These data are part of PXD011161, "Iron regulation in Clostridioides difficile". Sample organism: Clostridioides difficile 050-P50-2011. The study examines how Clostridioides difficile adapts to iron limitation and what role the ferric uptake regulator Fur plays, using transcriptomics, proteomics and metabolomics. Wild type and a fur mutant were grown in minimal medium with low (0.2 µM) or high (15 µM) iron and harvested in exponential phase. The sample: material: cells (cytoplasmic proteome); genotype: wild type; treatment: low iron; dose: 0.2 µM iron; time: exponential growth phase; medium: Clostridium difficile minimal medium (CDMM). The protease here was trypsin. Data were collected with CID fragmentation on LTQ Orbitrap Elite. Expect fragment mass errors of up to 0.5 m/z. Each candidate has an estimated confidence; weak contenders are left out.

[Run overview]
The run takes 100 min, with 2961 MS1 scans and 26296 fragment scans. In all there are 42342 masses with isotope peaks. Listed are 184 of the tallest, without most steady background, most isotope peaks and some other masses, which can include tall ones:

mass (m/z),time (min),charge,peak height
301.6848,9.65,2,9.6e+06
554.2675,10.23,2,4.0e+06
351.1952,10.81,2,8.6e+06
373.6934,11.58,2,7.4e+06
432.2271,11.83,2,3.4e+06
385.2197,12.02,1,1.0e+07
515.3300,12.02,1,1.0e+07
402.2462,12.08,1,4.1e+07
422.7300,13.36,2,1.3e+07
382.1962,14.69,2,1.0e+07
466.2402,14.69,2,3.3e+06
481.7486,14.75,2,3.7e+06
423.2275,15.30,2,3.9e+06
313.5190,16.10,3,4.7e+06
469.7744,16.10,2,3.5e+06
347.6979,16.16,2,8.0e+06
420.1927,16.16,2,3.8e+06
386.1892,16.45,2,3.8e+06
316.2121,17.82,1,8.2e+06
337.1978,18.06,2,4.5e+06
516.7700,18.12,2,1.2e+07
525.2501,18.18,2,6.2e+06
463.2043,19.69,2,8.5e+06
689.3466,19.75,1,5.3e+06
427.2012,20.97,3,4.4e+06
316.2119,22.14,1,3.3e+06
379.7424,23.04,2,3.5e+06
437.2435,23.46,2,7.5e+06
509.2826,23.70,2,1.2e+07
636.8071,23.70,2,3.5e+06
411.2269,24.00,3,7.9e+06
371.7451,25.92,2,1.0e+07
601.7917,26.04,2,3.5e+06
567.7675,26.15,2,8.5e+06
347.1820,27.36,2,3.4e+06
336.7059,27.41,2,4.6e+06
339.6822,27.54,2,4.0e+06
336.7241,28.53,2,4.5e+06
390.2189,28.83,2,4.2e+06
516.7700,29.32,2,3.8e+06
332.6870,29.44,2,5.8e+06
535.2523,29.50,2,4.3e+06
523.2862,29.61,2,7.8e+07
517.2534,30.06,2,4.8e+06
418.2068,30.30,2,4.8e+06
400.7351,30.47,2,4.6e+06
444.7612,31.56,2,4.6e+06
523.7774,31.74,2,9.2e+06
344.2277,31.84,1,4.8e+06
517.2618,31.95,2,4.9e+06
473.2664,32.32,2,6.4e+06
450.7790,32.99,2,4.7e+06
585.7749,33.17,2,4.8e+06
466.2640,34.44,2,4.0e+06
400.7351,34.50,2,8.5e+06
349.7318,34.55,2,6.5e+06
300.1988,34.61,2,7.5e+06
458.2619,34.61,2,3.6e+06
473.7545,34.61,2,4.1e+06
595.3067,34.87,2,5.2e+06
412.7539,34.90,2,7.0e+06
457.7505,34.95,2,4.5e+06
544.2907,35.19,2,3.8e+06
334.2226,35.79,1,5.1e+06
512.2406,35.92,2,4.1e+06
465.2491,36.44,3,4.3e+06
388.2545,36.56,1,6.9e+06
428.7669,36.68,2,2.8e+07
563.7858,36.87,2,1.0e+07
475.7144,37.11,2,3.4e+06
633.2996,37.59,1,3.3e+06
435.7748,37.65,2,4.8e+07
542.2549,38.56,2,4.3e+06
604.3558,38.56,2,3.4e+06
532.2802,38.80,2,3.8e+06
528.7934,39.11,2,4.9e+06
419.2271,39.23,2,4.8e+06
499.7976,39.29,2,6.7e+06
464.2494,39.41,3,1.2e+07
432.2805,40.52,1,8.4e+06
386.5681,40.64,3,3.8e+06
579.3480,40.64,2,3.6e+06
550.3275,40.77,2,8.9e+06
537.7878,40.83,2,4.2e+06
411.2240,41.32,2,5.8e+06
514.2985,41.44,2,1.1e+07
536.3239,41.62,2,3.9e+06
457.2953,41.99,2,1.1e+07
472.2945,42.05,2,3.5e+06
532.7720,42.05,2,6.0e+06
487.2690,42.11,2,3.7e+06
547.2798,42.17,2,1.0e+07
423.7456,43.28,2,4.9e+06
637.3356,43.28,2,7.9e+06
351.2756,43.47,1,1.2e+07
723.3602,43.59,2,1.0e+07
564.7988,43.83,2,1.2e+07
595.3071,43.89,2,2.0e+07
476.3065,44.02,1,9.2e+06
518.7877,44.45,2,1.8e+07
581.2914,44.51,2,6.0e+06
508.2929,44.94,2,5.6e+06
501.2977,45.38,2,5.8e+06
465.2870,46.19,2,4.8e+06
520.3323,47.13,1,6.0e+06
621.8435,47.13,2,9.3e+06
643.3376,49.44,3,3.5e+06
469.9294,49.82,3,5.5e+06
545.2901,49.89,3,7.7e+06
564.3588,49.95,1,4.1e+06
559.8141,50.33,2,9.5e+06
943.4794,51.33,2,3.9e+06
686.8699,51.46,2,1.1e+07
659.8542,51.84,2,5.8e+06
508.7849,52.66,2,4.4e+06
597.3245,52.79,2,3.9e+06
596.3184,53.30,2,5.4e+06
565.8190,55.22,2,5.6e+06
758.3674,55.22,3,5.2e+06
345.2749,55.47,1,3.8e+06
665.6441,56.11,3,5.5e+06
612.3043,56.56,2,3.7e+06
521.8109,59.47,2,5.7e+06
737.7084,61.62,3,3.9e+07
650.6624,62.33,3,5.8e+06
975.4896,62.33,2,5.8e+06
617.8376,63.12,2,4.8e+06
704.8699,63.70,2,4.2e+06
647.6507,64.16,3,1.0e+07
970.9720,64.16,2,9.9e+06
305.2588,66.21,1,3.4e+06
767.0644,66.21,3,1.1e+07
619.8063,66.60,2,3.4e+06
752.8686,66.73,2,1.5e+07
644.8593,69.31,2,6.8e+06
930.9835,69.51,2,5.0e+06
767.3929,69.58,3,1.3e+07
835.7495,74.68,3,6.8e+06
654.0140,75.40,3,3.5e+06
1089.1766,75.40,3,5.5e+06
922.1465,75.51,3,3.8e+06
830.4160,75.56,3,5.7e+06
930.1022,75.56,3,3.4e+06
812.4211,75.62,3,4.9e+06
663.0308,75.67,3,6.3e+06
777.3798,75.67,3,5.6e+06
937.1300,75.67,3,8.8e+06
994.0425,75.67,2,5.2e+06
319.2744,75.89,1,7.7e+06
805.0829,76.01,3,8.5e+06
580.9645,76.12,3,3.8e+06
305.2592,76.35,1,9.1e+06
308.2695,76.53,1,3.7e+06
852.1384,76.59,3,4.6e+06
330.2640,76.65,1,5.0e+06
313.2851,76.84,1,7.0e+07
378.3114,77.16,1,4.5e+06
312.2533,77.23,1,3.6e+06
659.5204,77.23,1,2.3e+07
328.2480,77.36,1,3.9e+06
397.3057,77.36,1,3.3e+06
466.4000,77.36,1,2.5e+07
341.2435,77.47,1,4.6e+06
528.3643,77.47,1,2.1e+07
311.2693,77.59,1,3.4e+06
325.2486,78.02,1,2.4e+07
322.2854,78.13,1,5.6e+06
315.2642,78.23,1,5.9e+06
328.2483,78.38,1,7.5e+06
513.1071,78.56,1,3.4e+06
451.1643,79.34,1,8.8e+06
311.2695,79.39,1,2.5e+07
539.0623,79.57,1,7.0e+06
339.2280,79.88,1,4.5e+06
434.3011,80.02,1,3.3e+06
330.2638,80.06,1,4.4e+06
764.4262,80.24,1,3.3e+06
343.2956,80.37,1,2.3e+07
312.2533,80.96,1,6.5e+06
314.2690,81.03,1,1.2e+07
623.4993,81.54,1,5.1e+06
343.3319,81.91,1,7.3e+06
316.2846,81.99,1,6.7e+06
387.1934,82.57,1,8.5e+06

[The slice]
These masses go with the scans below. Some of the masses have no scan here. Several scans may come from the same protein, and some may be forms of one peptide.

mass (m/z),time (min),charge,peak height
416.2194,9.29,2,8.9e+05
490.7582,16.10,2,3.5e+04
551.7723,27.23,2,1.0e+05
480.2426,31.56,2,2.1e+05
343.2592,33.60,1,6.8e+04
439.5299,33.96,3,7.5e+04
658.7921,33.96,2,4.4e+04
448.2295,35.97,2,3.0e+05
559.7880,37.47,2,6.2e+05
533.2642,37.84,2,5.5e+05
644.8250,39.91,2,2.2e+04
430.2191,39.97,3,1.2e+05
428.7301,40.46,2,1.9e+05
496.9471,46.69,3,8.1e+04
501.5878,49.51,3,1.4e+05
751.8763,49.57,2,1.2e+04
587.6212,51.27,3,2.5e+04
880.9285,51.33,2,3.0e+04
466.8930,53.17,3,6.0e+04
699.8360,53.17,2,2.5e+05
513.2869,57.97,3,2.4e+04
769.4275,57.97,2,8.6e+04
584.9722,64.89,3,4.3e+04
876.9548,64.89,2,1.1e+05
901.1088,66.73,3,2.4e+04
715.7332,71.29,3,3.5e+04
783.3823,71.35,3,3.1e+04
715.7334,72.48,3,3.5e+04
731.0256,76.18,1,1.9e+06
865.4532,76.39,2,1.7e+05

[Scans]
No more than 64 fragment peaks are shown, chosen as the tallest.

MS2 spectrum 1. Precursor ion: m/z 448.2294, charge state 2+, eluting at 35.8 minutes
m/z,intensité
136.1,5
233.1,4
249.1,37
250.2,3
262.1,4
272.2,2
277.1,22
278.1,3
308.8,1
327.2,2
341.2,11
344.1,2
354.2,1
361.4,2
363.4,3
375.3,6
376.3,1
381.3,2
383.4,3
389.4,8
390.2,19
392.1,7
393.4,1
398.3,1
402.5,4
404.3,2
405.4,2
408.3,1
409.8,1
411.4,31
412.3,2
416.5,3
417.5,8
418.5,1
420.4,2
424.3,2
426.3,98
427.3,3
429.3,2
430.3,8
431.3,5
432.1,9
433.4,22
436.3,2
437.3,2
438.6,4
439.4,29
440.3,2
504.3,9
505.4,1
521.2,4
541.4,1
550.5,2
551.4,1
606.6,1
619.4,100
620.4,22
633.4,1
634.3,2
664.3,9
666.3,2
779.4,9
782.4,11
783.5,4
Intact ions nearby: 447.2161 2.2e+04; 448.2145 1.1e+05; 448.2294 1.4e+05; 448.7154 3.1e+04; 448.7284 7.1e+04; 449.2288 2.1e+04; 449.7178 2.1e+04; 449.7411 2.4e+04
Rank 1: LYDELSR [98%]
From: CoA enzyme activase (hgdC_2, A0AB74QYI3)
Assigned peaks: y2 (262.1), y3 (375.3), y4 (504.3), y5 (619.4), y6 (782.4), b2 (277.1), b3 (392.1), b4 (521.2), b5 (634.3), a2 (249.1), p-H2O^2 (439.4), immonium Y (136.1), y3 iso1 (376.3), y4 iso1 (505.4), y5 iso1 (620.4), y6 iso1 (783.5)

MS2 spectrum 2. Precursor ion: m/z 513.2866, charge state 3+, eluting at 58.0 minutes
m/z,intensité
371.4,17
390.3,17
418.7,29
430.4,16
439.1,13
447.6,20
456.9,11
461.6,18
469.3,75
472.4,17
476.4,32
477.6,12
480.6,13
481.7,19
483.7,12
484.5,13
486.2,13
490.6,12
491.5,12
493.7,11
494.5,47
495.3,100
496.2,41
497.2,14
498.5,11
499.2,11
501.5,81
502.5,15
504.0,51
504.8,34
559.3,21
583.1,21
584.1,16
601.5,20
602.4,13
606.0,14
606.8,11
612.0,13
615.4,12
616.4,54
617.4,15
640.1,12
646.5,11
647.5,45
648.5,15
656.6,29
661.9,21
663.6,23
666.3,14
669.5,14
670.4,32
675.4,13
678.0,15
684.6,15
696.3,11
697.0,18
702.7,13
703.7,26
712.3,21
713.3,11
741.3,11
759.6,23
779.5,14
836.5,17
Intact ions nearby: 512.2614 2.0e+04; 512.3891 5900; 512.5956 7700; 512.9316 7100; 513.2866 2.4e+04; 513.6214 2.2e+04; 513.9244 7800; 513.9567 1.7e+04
Rank 1: ILSSTVTGYGEGLIK [99%]
From: CoA enzyme activase (hgdC_2, A0AB74QYI3)
Assigned peaks: y4 (430.4), y5 (559.3), y6 (616.4), y7 (779.5), y7^2 (390.3), y8 (836.5), y9^2 (469.3), y13^2 (656.6), b6 (601.5), b8 (759.6), b10^2 (490.6), b13^2 (640.1), y6 iso1 (617.4)

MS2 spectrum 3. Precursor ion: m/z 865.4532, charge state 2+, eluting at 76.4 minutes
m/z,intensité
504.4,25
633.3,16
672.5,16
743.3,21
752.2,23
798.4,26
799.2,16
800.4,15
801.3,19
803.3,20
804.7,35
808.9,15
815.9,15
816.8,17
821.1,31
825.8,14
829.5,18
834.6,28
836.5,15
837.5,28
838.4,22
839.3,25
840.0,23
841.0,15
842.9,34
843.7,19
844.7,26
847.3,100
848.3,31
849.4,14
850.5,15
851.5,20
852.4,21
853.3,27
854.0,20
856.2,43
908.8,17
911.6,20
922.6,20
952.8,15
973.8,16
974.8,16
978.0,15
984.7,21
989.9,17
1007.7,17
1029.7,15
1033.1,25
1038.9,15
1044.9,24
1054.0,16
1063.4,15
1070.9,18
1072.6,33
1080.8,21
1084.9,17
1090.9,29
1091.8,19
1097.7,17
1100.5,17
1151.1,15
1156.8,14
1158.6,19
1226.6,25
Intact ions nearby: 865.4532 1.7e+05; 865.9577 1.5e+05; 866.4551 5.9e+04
Rank 1: NIEDGEVNLLEPLFK [95%]
From: CoA enzyme activase (hgdC_2, A0AB74QYI3)
Assigned peaks: y4 (504.4), y5 (633.3), y8 (973.8), y9 (1072.6), y13^2 (752.2), b10 (1097.7), b11 (1226.6), p-H2O^2 (856.2)

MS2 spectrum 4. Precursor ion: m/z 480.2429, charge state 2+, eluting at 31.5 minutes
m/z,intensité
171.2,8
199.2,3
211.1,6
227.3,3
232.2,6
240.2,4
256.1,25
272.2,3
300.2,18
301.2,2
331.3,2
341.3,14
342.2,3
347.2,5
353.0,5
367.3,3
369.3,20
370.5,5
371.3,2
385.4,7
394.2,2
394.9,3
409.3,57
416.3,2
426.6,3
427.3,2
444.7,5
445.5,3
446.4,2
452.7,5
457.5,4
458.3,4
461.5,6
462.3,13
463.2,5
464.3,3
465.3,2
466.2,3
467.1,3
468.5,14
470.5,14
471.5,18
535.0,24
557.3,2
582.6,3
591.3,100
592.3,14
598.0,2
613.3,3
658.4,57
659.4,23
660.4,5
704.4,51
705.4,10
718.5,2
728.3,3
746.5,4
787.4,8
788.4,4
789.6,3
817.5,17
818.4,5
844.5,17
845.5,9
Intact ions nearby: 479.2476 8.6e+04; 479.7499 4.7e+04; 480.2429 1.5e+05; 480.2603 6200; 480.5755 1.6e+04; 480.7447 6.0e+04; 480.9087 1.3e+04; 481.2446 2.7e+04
Rank 1: AALIDEDGR [99%]
From: CoA enzyme activase (hgdC_2, A0AB74QYI3)
Assigned peaks: y2 (232.2), y3 (347.2), y5 (591.3), y6 (704.4), y7 (817.5), y7^2 (409.3), b3 (256.1), b4 (369.3), b6 (613.3), b7 (728.3), a4 (341.3), p-H2O^2 (471.5), y5 iso1 (592.3), y6 iso1 (705.4), y7 iso1 (818.4)

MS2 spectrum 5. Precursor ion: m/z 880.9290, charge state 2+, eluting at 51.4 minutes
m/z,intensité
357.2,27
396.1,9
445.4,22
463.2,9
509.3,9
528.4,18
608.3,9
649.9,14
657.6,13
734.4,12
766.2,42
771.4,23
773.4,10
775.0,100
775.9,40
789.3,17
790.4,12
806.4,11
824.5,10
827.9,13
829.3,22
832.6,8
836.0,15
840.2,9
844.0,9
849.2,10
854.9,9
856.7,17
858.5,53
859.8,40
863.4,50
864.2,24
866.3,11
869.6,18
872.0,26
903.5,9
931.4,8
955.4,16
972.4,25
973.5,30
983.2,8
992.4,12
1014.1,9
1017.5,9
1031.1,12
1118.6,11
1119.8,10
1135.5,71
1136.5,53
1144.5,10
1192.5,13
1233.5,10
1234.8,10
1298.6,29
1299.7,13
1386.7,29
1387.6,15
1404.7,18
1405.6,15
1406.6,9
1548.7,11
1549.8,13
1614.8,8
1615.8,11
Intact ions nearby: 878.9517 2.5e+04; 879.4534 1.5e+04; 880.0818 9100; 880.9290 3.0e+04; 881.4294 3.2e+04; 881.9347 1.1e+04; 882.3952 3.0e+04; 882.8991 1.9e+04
Rank 1: LVYSYYNSNEGNPLK [99%]
From: CoA enzyme activase (hgdC_2, A0AB74QYI3)
Assigned peaks: y3 (357.2), y5 (528.4), y8 (858.5), y10 (1135.5), y11 (1298.6), y11^2 (649.9), y13 (1548.7), y13^2 (775.0), y14^2 (824.5), b4 (463.2), b7 (903.5), b10 (1233.5), b12 (1404.7), b14 (1614.8), y10-NH3 (1118.6), y13-H2O^2 (766.2), b4-H2O (445.4), b5-H2O (608.3), b8-NH3 (973.5), b12-H2O (1386.7), y7 or b6-H2O (771.4), y9 or b8-H2O (972.4), p-H2O^2 (872.0), y10-NH3 iso1 (1119.8), y10 iso1 (1136.5), y11 iso1 (1299.7), b12-H2O iso1 (1387.6), b12 iso1 (1405.6), y13 iso1 (1549.8)

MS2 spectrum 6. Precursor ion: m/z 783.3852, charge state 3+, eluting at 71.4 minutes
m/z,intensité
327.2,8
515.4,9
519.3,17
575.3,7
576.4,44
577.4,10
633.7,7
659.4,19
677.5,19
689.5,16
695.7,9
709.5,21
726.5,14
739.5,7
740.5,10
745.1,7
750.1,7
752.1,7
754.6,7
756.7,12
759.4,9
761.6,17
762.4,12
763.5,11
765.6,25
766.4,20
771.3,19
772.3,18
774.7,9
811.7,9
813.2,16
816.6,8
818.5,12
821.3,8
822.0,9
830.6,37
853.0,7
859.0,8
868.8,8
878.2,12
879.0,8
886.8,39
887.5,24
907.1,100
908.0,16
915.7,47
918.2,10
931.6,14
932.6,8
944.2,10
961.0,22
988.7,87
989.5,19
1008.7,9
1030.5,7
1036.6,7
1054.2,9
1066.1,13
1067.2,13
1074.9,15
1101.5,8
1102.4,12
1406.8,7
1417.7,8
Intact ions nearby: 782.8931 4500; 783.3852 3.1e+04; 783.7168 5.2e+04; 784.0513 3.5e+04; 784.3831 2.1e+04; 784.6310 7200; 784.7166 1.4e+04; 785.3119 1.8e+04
Rank 1: SIEYFHPETDVVIELGGEDAK [99%]
From: CoA enzyme activase (hgdC_2, A0AB74QYI3)
Assigned peaks: y5 (519.3), y6 (576.4), y7 (689.5), y8 (818.5), y9 (931.6), y10 (1030.5), y19^2 (1074.9), y20^3 (754.6), b12 (1417.7), b12^2 (709.5), b14^2 (830.6), b15^2 (886.8), b16^2 (915.7), b17^2 (944.2), b18^2 (1008.7), b20^2 (1101.5), b6-H2O (759.4), b15-H2O^2 (878.2), y6 iso1 (577.4), y9 iso1 (932.6)

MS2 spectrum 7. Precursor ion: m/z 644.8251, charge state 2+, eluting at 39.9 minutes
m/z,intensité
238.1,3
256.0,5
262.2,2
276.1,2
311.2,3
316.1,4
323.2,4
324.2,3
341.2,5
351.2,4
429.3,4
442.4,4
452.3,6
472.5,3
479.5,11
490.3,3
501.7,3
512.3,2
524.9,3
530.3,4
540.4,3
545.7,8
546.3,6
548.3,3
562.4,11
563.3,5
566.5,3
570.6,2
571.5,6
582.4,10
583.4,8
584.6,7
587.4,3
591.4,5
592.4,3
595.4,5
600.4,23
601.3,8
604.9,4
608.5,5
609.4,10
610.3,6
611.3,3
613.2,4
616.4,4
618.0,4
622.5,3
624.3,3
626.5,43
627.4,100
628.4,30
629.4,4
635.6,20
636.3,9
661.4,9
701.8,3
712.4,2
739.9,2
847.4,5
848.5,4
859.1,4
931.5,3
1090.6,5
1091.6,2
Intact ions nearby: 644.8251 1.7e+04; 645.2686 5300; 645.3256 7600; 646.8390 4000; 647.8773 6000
Rank 1: VVDQWVYHSR [99%]
From: CoA enzyme activase (hgdC_2, A0AB74QYI3)
Assigned peaks: y2 (262.2), y4 (562.4), y5 (661.4), y6 (847.4), y8 (1090.6), b4 (442.4), y7-H2O^2 (479.5), a5 (600.4), y8 iso1 (1091.6)

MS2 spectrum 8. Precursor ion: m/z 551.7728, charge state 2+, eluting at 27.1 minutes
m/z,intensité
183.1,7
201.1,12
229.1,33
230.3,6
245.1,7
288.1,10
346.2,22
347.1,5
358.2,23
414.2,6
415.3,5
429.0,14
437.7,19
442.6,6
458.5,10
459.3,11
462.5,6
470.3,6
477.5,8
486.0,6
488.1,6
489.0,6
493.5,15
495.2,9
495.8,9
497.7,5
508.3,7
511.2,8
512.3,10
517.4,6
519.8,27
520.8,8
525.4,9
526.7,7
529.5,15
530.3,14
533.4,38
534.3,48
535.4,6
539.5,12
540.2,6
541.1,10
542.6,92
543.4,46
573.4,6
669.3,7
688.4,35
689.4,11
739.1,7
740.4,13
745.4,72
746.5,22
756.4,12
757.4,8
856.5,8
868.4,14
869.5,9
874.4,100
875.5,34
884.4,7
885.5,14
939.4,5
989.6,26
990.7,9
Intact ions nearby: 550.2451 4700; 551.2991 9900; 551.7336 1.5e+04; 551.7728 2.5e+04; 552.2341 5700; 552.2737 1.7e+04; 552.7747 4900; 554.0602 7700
Rank 1: IDEGN[Deamidated]NLGAAK [90%] / IDEGNN[Deamidated]LGAAK [5%]
The fragments leave the site open.
From: CoA enzyme activase (hgdC_2, A0AB74QYI3)
Assigned peaks for the leading candidate: y4 (346.2), y5 (459.3), y6 (573.4), y7 (688.4), y8 (745.4), y9 (874.4), y9^2 (437.7), y10 (989.6), y10^2 (495.2), b2 (229.1), b3 (358.2), b7 (757.4), b9 (885.5), y9-H2O (856.5), b5-H2O (512.3), b9-NH3 (868.4), b10-NH3 (939.4), a2 or y2-NH3 (201.1), p-H2O^2 (542.6), y7 iso1 (689.4), y8 iso1 (746.5), b9-NH3 iso1 (869.5), y9 iso1 (875.5), y10 iso1 (990.7)

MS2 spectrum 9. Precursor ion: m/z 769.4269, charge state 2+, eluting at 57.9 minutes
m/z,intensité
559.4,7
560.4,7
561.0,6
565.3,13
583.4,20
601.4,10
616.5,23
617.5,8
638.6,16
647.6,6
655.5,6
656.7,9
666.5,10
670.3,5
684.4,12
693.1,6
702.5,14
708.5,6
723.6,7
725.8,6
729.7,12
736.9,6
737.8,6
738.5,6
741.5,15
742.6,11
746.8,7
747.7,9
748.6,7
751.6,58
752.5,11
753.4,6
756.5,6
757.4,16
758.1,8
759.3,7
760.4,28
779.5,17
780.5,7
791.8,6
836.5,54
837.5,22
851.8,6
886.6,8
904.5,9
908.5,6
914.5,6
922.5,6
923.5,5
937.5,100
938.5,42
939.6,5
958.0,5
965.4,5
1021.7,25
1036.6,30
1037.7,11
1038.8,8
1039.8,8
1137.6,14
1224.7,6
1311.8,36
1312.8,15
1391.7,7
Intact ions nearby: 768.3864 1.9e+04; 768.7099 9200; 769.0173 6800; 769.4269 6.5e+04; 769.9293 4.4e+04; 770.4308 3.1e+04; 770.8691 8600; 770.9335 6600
The same neutral mass as scan 2, in a different charge state and at about the same time. Shared peaks include scan 2's b6, y5, y6, y7, y8 and y13^2.
Rank 1: ILSSTVTGYGEGLIK [99%]
From: CoA enzyme activase (hgdC_2, A0AB74QYI3)
Assigned peaks: y5 (559.4), y6 (616.5), y7 (779.5), y8 (836.5), y9 (937.5), y10 (1036.6), y11 (1137.6), y12 (1224.7), y13 (1311.8), y13^2 (656.7), b6 (601.4), b7 (702.5), b9 (922.5), b14 (1391.7), b6-H2O (583.4), b7-H2O (684.4), b8-H2O (741.5), b9-H2O (904.5), p-H2O^2 (760.4), y6 iso1 (617.5), y7 iso1 (780.5), y8 iso1 (837.5), y9 iso1 (938.5), y10 iso1 (1037.7), y13 iso1 (1312.8)

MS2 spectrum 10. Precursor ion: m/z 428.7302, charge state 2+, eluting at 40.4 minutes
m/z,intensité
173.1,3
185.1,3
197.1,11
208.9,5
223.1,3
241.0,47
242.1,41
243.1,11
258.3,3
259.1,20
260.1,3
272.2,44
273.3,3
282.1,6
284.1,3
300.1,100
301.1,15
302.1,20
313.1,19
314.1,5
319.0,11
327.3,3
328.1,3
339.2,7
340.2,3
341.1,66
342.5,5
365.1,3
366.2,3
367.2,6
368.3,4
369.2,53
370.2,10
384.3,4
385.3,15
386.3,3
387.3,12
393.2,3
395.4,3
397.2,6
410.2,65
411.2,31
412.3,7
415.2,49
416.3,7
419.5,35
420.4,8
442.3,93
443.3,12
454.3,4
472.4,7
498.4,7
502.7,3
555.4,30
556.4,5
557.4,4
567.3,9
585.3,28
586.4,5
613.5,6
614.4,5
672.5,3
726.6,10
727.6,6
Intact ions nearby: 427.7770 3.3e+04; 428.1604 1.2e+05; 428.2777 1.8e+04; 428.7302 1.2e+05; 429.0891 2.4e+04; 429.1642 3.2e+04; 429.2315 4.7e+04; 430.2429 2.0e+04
Rank 1: N[Deamidated]GEIGIPR [99%]
From: CoA enzyme activase (hgdC_2, A0AB74QYI3)
Assigned peaks: y2 (272.2), y3 (385.3), y4 (442.3), y5 (555.4), b2 (173.1), b3 (302.1), b4 (415.2), b6 (585.3), b3-H2O (284.1), b4-H2O (397.2), b5-H2O (454.3), b6-H2O (567.3), p-H2O^2 (419.5), y3 iso1 (386.3), b4 iso1 (416.3), y4 iso1 (443.3), y5 iso1 (556.4), b6 iso1 (586.4)

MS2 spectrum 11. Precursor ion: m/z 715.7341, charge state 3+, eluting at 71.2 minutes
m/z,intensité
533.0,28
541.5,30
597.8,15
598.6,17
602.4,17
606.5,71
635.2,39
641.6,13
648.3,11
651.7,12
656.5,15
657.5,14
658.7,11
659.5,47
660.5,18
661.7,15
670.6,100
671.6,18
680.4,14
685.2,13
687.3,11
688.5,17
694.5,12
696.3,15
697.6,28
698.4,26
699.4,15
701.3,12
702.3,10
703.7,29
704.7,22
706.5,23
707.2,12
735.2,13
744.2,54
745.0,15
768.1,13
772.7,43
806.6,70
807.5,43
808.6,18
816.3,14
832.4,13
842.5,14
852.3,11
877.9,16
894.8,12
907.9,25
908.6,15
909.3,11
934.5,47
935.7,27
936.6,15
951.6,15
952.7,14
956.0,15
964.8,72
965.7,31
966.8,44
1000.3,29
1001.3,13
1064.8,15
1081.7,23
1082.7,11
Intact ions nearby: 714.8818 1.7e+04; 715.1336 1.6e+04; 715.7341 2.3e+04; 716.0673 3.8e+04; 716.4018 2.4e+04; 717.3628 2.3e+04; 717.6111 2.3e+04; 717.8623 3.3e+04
Rank 1: NVIRPNISGIM[Oxidation]GAFGSALIAK [99%]
From: CoA enzyme activase (hgdC_2, A0AB74QYI3)
Assigned peaks: y6 (602.4), y7 (659.5), y8 (806.6), y10 (934.5), y11 (1081.7), y11^2 (541.5), y19^2 (966.8), b6 (694.5), b9 (951.6), b10^2 (533.0), b11^2 (606.5), b12^2 (635.2), b13^2 (670.6), b14^2 (744.2), b15^2 (772.7), b19^2 (964.8), b20^2 (1000.3), y7 iso1 (660.5), y10 iso1 (935.7), y11 iso1 (1082.7)

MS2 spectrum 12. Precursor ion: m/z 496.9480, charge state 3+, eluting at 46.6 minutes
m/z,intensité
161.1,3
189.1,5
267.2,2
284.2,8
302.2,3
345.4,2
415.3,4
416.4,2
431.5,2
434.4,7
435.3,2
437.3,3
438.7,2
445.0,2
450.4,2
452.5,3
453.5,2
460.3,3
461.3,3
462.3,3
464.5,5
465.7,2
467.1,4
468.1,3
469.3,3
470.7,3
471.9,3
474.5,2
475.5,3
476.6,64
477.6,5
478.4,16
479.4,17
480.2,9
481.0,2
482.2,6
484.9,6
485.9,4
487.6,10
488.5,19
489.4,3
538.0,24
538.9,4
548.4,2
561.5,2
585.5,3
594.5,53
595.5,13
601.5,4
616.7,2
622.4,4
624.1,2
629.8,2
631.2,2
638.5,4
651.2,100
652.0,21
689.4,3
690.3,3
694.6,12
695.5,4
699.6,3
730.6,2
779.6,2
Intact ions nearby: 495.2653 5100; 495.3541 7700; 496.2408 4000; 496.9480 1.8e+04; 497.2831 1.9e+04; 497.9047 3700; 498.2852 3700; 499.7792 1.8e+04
Rank 1: TSLLSKEELNNIK [99%]
From: CoA enzyme activase (hgdC_2, A0AB74QYI3)
Assigned peaks: y4 (488.5), y5 (601.5), y6 (730.6), y9^2 (538.0), y10^2 (594.5), y11^2 (651.2), y12^2 (694.6), b2 (189.1), b3 (302.2), b4 (415.3), b3-H2O (284.2), a2 (161.1), y4 iso1 (489.4)

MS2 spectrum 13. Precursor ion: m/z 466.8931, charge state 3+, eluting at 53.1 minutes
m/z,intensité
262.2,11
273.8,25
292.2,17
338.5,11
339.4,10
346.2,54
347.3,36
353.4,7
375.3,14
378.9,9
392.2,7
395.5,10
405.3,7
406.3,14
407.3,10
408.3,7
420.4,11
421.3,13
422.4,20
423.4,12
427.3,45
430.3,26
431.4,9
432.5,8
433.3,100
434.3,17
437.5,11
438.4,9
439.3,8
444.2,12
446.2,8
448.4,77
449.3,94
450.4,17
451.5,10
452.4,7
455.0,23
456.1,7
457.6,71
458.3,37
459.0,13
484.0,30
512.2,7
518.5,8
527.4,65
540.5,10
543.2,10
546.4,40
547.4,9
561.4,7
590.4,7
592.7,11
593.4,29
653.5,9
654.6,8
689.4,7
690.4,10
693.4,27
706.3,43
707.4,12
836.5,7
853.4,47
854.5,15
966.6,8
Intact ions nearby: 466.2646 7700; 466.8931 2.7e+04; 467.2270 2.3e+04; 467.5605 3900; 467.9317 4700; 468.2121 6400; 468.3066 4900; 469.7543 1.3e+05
Rank 1: FSDNEIFISGNR [90%]
From: CoA enzyme activase (hgdC_2, A0AB74QYI3)
Assigned peaks: y3 (346.2), y4 (433.3), y5 (546.4), y5^2 (273.8), y6 (693.4), b5 (593.4), b6 (706.3), b7 (853.4), b7^2 (427.3), b8 (966.6), b8^2 (484.0), b9^2 (527.4), b4-H2O (446.2), b6-NH3 (689.4), b7-NH3 (836.5), b9-H2O^2 (518.5), y4 iso1 (434.3), y5 iso1 (547.4), b6 iso1 (707.4), b7 iso1 (854.5)

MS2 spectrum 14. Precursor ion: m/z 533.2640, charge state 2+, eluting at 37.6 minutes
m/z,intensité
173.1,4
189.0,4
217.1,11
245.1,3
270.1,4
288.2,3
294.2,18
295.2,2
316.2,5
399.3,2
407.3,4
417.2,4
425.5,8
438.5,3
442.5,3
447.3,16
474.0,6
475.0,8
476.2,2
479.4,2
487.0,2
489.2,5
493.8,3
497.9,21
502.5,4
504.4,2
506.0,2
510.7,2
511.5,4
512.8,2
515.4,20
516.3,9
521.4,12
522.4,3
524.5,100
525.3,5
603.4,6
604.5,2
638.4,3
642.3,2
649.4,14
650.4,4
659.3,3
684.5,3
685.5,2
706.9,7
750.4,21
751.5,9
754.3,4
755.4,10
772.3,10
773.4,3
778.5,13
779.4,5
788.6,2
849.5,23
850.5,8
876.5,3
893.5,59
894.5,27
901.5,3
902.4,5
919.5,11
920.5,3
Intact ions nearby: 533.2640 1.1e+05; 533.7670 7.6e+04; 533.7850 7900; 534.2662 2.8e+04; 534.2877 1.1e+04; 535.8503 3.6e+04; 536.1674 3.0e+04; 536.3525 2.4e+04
Rank 1: ATDEQNLFK [99%]
From: CoA enzyme activase (hgdC_2, A0AB74QYI3)
Assigned peaks: y2 (294.2), y3 (407.3), y4 (521.4), y5 (649.4), y6 (778.5), y7 (893.5), y7^2 (447.3), y8^2 (497.9), b2 (173.1), b3 (288.2), b4 (417.2), b6 (659.3), b7 (772.3), b8 (919.5), y4-NH3 (504.4), y7-NH3 (876.5), b3-H2O (270.1), b4-H2O (399.3), b6-NH3 (642.3), b7-H2O (754.3), b7-NH3 (755.4), b8-H2O (901.5), b8-NH3 (902.4), p-H2O^2 (524.5), y4 iso1 (522.4), y5 iso1 (650.4), b7 iso1 (773.4), y6 iso1 (779.4), y7 iso1 (894.5), b8 iso1 (920.5)

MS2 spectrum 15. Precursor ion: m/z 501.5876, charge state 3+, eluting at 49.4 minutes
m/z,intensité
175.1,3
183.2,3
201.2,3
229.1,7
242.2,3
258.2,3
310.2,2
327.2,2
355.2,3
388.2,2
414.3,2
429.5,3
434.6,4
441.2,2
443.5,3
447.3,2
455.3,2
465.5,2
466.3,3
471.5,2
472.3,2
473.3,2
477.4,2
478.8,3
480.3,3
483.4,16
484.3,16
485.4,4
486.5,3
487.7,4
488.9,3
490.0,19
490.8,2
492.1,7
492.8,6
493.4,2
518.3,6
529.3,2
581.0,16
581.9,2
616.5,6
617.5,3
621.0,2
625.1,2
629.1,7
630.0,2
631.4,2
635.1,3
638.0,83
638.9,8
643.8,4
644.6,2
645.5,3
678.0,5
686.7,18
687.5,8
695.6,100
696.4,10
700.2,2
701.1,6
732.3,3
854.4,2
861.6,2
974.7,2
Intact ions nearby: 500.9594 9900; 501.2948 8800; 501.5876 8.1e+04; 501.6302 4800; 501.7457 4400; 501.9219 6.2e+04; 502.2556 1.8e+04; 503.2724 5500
Rank 1: IDNGEIETIAHYK [99%]
From: CoA enzyme activase (hgdC_2, A0AB74QYI3)
Assigned peaks: y2 (310.2), y3 (447.3), y4 (518.3), y6 (732.3), y8^2 (487.7), y10^2 (581.0), y11^2 (638.0), y12^2 (695.6), b2 (229.1), b9-H2O^2 (484.3), y12-H2O^2 or y12-NH3^2 (686.7)

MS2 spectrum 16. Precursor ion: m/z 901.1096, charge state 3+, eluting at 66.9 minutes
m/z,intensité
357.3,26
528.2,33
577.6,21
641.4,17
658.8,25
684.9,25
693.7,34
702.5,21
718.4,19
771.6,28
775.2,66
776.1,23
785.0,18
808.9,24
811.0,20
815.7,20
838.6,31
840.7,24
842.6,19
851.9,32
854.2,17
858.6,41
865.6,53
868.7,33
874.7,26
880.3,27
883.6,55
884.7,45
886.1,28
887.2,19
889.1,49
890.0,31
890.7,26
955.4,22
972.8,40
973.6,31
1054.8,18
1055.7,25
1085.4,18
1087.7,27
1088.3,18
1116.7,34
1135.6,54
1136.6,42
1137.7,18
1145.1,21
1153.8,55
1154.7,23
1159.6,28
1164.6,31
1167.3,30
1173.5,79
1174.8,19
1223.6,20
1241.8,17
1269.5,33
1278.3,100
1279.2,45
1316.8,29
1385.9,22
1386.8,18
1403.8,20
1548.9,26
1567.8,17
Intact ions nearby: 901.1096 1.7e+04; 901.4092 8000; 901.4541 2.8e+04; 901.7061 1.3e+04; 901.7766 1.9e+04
Against scan 5, the neutral mass is about 940.46 Da heavier. Recurring here: scan 5's y3, y8, y10 and y13^2. Moved by the same mass: scan 5's b4 to 1403.8 (b13 here).
Rank 1: AALIDEDGRLVYSYYNSNEGNPLK [99%]
From: CoA enzyme activase (hgdC_2, A0AB74QYI3)
Assigned peaks: y3 (357.3), y7 (771.6), y8 (858.6), y9 (972.8), y10 (1135.6), y12^2 (693.7), y13^2 (775.2), y20^2 (1167.3), y21^2 (1223.6), y22^3 (854.2), b10 (1054.8), b10^2 (528.2), b11 (1153.8), b11^2 (577.6), b12 (1316.8), b13 (1403.8), b13^2 (702.5), b15^2 (865.6), b19^2 (1087.7), b21^2 (1173.5), b23^2 (1278.3), y14-H2O^2 (815.7), y17^3 or b12^2 (658.8), b13-H2O or y12 (1385.9), y13 or b14-H2O (1548.9), y9 iso1 (973.6), y10 iso1 (1136.6), b11 iso1 (1154.7)

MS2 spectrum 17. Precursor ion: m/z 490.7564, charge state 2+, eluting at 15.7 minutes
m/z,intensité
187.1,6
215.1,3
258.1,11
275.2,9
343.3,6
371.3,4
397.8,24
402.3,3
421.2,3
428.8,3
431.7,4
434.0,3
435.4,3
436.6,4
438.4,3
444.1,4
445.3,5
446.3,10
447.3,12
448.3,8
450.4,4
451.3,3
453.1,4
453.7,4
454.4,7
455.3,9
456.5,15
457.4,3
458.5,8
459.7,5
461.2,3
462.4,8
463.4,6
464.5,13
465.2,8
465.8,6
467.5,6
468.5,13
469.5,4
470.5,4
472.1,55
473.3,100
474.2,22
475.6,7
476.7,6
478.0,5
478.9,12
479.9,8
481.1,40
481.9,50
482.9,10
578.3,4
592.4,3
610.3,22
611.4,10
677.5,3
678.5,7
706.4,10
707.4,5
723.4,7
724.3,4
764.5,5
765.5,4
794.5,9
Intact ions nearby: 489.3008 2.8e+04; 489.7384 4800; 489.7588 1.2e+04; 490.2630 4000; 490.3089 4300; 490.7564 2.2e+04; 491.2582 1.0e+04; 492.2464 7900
Rank 1: GEAIYGDKK [99%]
From: CoA enzyme activase (hgdC_2, A0AB74QYI3)
Assigned peaks: y2 (275.2), y4 (447.3), y5 (610.3), y6 (723.4), y7 (794.5), y7^2 (397.8), b2 (187.1), b3 (258.1), b4 (371.3), b7 (706.4), y5-H2O (592.4), a4 (343.3), p-H2O^2 (481.9), y5 iso1 (611.4), b7 iso1 (707.4), y6 iso1 (724.3)

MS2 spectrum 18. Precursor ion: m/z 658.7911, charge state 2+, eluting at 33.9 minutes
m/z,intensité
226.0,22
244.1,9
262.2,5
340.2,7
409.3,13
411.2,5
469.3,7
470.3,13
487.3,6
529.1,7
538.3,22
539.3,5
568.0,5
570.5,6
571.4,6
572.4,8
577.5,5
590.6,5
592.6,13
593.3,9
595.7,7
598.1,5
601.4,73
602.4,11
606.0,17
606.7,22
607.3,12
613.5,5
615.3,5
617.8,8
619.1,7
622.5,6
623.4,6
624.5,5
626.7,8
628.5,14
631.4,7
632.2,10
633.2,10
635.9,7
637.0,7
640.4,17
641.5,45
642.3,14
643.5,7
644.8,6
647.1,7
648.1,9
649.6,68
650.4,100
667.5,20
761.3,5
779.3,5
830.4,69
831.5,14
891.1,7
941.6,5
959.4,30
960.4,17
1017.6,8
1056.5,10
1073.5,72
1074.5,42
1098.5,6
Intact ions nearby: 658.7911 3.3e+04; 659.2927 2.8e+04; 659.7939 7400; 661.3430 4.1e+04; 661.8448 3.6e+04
Rank 1: DKNEYEEFSR [99%]
From: CoA enzyme activase (hgdC_2, A0AB74QYI3)
Assigned peaks: y2 (262.2), y3 (409.3), y4 (538.3), y5 (667.5), y6 (830.4), y7 (959.4), y8 (1073.5), y9^2 (601.4), b2 (244.1), b4 (487.3), b6 (779.3), y8-NH3 (1056.5), y9-H2O^2 (592.6), b3-H2O (340.2), b4-H2O (469.3), b4-NH3 (470.3), p-H2O^2 (649.6), y4 iso1 (539.3), y6 iso1 (831.5), y7 iso1 (960.4), y8 iso1 (1074.5)

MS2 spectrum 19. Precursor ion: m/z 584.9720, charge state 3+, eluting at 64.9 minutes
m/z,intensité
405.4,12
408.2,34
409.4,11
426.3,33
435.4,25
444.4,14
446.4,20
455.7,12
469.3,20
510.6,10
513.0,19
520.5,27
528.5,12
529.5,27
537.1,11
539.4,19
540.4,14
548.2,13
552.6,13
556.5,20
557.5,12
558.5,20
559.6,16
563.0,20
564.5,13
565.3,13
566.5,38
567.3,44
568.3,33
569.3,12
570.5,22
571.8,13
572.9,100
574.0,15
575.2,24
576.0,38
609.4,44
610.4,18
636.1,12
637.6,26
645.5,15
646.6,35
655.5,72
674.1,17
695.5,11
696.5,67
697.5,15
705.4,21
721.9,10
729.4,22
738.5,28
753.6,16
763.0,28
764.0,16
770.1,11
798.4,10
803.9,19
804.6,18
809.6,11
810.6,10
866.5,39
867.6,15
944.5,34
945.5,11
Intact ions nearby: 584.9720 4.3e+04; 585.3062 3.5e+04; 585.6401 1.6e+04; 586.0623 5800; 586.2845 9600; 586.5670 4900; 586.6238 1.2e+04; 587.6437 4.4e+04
Rank 1: EGASVGDISAGLSYSVIK [99%]
From: CoA enzyme activase (hgdC_2, A0AB74QYI3)
Assigned peaks: y4 (446.4), y5 (609.4), y6 (696.5), y7 (809.6), y8 (866.5), y9^2 (469.3), y10^2 (513.0), y13^2 (655.5), b8 (729.4), b10^2 (444.4), b11 (944.5), b12^2 (529.5), b13^2 (572.9), b5-H2O (426.3), y5 iso1 (610.4), y6 iso1 (697.5), y8 iso1 (867.6), b11 iso1 (945.5)

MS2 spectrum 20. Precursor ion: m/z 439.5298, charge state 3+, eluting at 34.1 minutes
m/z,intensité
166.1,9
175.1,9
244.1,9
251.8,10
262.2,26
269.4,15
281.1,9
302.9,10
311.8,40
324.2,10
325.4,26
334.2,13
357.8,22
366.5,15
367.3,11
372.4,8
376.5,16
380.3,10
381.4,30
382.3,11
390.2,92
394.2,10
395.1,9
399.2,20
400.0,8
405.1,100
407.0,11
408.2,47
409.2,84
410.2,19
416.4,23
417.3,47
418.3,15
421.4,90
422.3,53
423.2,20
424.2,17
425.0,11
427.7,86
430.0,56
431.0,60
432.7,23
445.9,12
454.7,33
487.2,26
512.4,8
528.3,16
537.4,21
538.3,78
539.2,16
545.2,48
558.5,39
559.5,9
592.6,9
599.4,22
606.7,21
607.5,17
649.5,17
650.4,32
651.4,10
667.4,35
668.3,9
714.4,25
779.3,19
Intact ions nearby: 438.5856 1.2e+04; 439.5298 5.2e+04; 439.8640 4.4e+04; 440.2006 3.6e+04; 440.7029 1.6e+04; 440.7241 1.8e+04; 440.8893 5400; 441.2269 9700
The same neutral mass as scan 18, in a different charge state and at about the same time. Shared peaks include scan 18's b4, b6, y2, y3, y4 and y5.
Rank 1: DKNEYEEFSR [99%]
From: CoA enzyme activase (hgdC_2, A0AB74QYI3)
Assigned peaks: y1 (175.1), y2 (262.2), y3 (409.2), y4 (538.3), y5 (667.4), y5^2 (334.2), y8^2 (537.4), b4 (487.2), b5 (650.4), b6 (779.3), b6^2 (390.2), b7^2 (454.7), b6-H2O^2 (381.4), b8^2 or y8-H2O^2 (528.3), y3 iso1 (410.2), y4 iso1 (539.2), b5 iso1 (651.4), y5 iso1 (668.3)

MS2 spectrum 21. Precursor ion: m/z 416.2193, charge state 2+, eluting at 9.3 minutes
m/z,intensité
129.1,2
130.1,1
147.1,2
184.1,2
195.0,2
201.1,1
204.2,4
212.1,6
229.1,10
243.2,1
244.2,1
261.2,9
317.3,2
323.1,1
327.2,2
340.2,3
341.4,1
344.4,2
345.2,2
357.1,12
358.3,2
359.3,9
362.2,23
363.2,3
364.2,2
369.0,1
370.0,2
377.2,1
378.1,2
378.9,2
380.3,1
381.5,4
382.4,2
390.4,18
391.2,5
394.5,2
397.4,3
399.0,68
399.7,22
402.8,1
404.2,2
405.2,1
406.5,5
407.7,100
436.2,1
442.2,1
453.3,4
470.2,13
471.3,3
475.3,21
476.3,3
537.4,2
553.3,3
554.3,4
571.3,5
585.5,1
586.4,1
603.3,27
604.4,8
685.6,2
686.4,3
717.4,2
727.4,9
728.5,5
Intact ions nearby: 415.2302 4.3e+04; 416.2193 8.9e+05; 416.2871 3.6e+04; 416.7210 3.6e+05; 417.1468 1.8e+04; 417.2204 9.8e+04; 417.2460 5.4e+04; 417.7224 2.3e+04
Rank 1: NNQITNK [99%]
From: CoA enzyme activase (hgdC_2, A0AB74QYI3)
Assigned peaks: y2 (261.2), y3 (362.2), y4 (475.3), y5 (603.3), y6 (717.4), y6^2 (359.3), b2 (229.1), b3 (357.1), b4 (470.2), b5 (571.3), y1-H2O (129.1), y3-NH3 (345.2), b2-NH3 (212.1), b3-NH3 (340.2), b4-NH3 (453.3), b5-H2O (553.3), b5-NH3 (554.3), b3 iso1 (358.3), y3 iso1 (363.2), b4 iso1 (471.3), y4 iso1 (476.3), y5 iso1 (604.4)

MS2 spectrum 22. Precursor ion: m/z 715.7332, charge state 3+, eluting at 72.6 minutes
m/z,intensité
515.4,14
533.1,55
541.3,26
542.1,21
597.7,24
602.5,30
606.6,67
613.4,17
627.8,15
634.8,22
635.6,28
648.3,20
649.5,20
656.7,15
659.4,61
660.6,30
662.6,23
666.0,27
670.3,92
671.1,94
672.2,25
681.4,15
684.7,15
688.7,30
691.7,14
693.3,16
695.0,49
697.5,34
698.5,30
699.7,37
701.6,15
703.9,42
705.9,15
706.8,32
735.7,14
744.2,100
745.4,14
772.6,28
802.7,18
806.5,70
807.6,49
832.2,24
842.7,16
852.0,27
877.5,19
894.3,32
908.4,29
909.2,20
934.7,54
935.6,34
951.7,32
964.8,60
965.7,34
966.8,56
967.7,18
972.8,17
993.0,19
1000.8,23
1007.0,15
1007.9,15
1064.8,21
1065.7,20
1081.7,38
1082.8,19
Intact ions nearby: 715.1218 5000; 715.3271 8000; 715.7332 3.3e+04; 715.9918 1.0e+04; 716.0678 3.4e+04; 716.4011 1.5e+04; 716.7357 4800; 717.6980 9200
The same precursor as scan 11. Shared peaks include that scan's b15^2, b19^2, y6, y7, y8, y10, y11 and y19^2.
Rank 1: NVIRPNISGIM[Oxidation]GAFGSALIAK [99%]
From: CoA enzyme activase (hgdC_2, A0AB74QYI3)
Assigned peaks: y5 (515.4), y6 (602.5), y7 (659.4), y8 (806.5), y10 (934.7), y11 (1081.7), y14^2 (670.3), y17^2 (832.2), y19^2 (966.8), b9 (951.7), b10 (1064.8), b10^2 (533.1), b11^2 (606.6), b14^2 (744.2), b15^2 (772.6), b18^2 (908.4), b19^2 (964.8), y9 or b8-NH3 (877.5), y7 iso1 (660.6), y10 iso1 (935.6), y11 iso1 (1082.8)

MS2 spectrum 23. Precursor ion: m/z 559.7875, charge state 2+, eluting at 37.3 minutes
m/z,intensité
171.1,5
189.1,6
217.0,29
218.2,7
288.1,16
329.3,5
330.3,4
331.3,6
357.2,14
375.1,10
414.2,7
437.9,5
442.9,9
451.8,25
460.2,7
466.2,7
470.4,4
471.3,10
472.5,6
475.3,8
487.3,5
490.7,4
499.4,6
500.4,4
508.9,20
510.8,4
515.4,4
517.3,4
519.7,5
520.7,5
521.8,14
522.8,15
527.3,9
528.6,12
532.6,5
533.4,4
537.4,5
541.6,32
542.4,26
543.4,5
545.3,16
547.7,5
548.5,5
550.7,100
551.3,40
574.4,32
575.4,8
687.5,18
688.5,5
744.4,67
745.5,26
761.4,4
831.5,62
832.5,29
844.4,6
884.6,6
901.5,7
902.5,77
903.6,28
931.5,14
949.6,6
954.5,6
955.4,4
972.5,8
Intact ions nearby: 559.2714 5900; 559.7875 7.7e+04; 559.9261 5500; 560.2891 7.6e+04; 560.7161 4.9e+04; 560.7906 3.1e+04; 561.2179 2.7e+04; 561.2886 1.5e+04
Rank 1: TDASGLNELAK [99%]
From: CoA enzyme activase (hgdC_2, A0AB74QYI3)
Assigned peaks: y2 (218.2), y3 (331.3), y4 (460.2), y5 (574.4), y6 (687.5), y7 (744.4), y8 (831.5), y9 (902.5), y9^2 (451.8), b2 (217.0), b3 (288.1), b4 (375.1), b6 (545.3), b9 (901.5), b10 (972.5), y9-H2O^2 (442.9), b4-H2O (357.2), b5-H2O (414.2), b6-H2O (527.3), b10-H2O (954.5), a2 (189.1), a6 (517.3), p-H2O^2 (550.7), y5 iso1 (575.4), y6 iso1 (688.5), y7 iso1 (745.5), y8 iso1 (832.5), y9 iso1 (903.6)

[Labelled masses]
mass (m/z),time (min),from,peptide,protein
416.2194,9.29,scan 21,NNQITNK,CoA enzyme activase (A0AB74QYI3)
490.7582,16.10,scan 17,GEAIYGDKK,CoA enzyme activase (A0AB74QYI3)
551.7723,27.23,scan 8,IDEGN[Deamidated]NLGAAK (site uncertain),CoA enzyme activase (A0AB74QYI3)
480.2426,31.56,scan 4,AALIDEDGR,CoA enzyme activase (A0AB74QYI3)
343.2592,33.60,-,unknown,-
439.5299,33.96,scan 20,DKNEYEEFSR,CoA enzyme activase (A0AB74QYI3)
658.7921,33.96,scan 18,DKNEYEEFSR,CoA enzyme activase (A0AB74QYI3)
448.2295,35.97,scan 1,LYDELSR,CoA enzyme activase (A0AB74QYI3)
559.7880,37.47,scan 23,TDASGLNELAK,CoA enzyme activase (A0AB74QYI3)
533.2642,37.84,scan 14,ATDEQNLFK,CoA enzyme activase (A0AB74QYI3)
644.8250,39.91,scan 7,VVDQWVYHSR,CoA enzyme activase (A0AB74QYI3)
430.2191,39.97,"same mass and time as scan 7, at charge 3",VVDQWVYHSR,CoA enzyme activase (A0AB74QYI3)
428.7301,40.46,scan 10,N[Deamidated]GEIGIPR,CoA enzyme activase (A0AB74QYI3)
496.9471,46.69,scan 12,TSLLSKEELNNIK,CoA enzyme activase (A0AB74QYI3)
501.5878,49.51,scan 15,IDNGEIETIAHYK,CoA enzyme activase (A0AB74QYI3)
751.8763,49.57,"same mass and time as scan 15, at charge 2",IDNGEIETIAHYK,CoA enzyme activase (A0AB74QYI3)
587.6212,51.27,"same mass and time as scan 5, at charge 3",LVYSYYNSNEGNPLK,CoA enzyme activase (A0AB74QYI3)
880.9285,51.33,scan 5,LVYSYYNSNEGNPLK,CoA enzyme activase (A0AB74QYI3)
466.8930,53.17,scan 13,FSDNEIFISGNR,CoA enzyme activase (A0AB74QYI3)
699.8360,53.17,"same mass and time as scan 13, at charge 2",FSDNEIFISGNR,CoA enzyme activase (A0AB74QYI3)
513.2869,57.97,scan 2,ILSSTVTGYGEGLIK,CoA enzyme activase (A0AB74QYI3)
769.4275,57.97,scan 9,ILSSTVTGYGEGLIK,CoA enzyme activase (A0AB74QYI3)
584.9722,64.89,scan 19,EGASVGDISAGLSYSVIK,CoA enzyme activase (A0AB74QYI3)
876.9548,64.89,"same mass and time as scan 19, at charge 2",EGASVGDISAGLSYSVIK,CoA enzyme activase (A0AB74QYI3)
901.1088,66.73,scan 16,AALIDEDGRLVYSYYNSNEGNPLK,CoA enzyme activase (A0AB74QYI3)
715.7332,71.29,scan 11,NVIRPNISGIM[Oxidation]GAFGSALIAK,CoA enzyme activase (A0AB74QYI3)
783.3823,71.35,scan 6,SIEYFHPETDVVIELGGEDAK,CoA enzyme activase (A0AB74QYI3)
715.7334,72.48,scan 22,NVIRPNISGIM[Oxidation]GAFGSALIAK,CoA enzyme activase (A0AB74QYI3)
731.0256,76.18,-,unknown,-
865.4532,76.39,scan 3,NIEDGEVNLLEPLFK,CoA enzyme activase (A0AB74QYI3)

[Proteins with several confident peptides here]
- Scans 1, 2, 3, 4, 5, 6, 7, 8, 9, 10, 11, 12, 13, 14, 15, 16, 17, 18, 19, 20, 21, 22 and 23: 20 peptides of CoA enzyme activase (hgdC_2, A0AB74QYI3). These scans cover residues 89-109, 142-152, 277-301, 333-356, 375-389, 394-406, 498-515, 557-577, 586-598, 620-631, 635-643, 675-682, 811-817, 836-844, 912-921, 971-981 and 1014-1020 of its 1417 residues.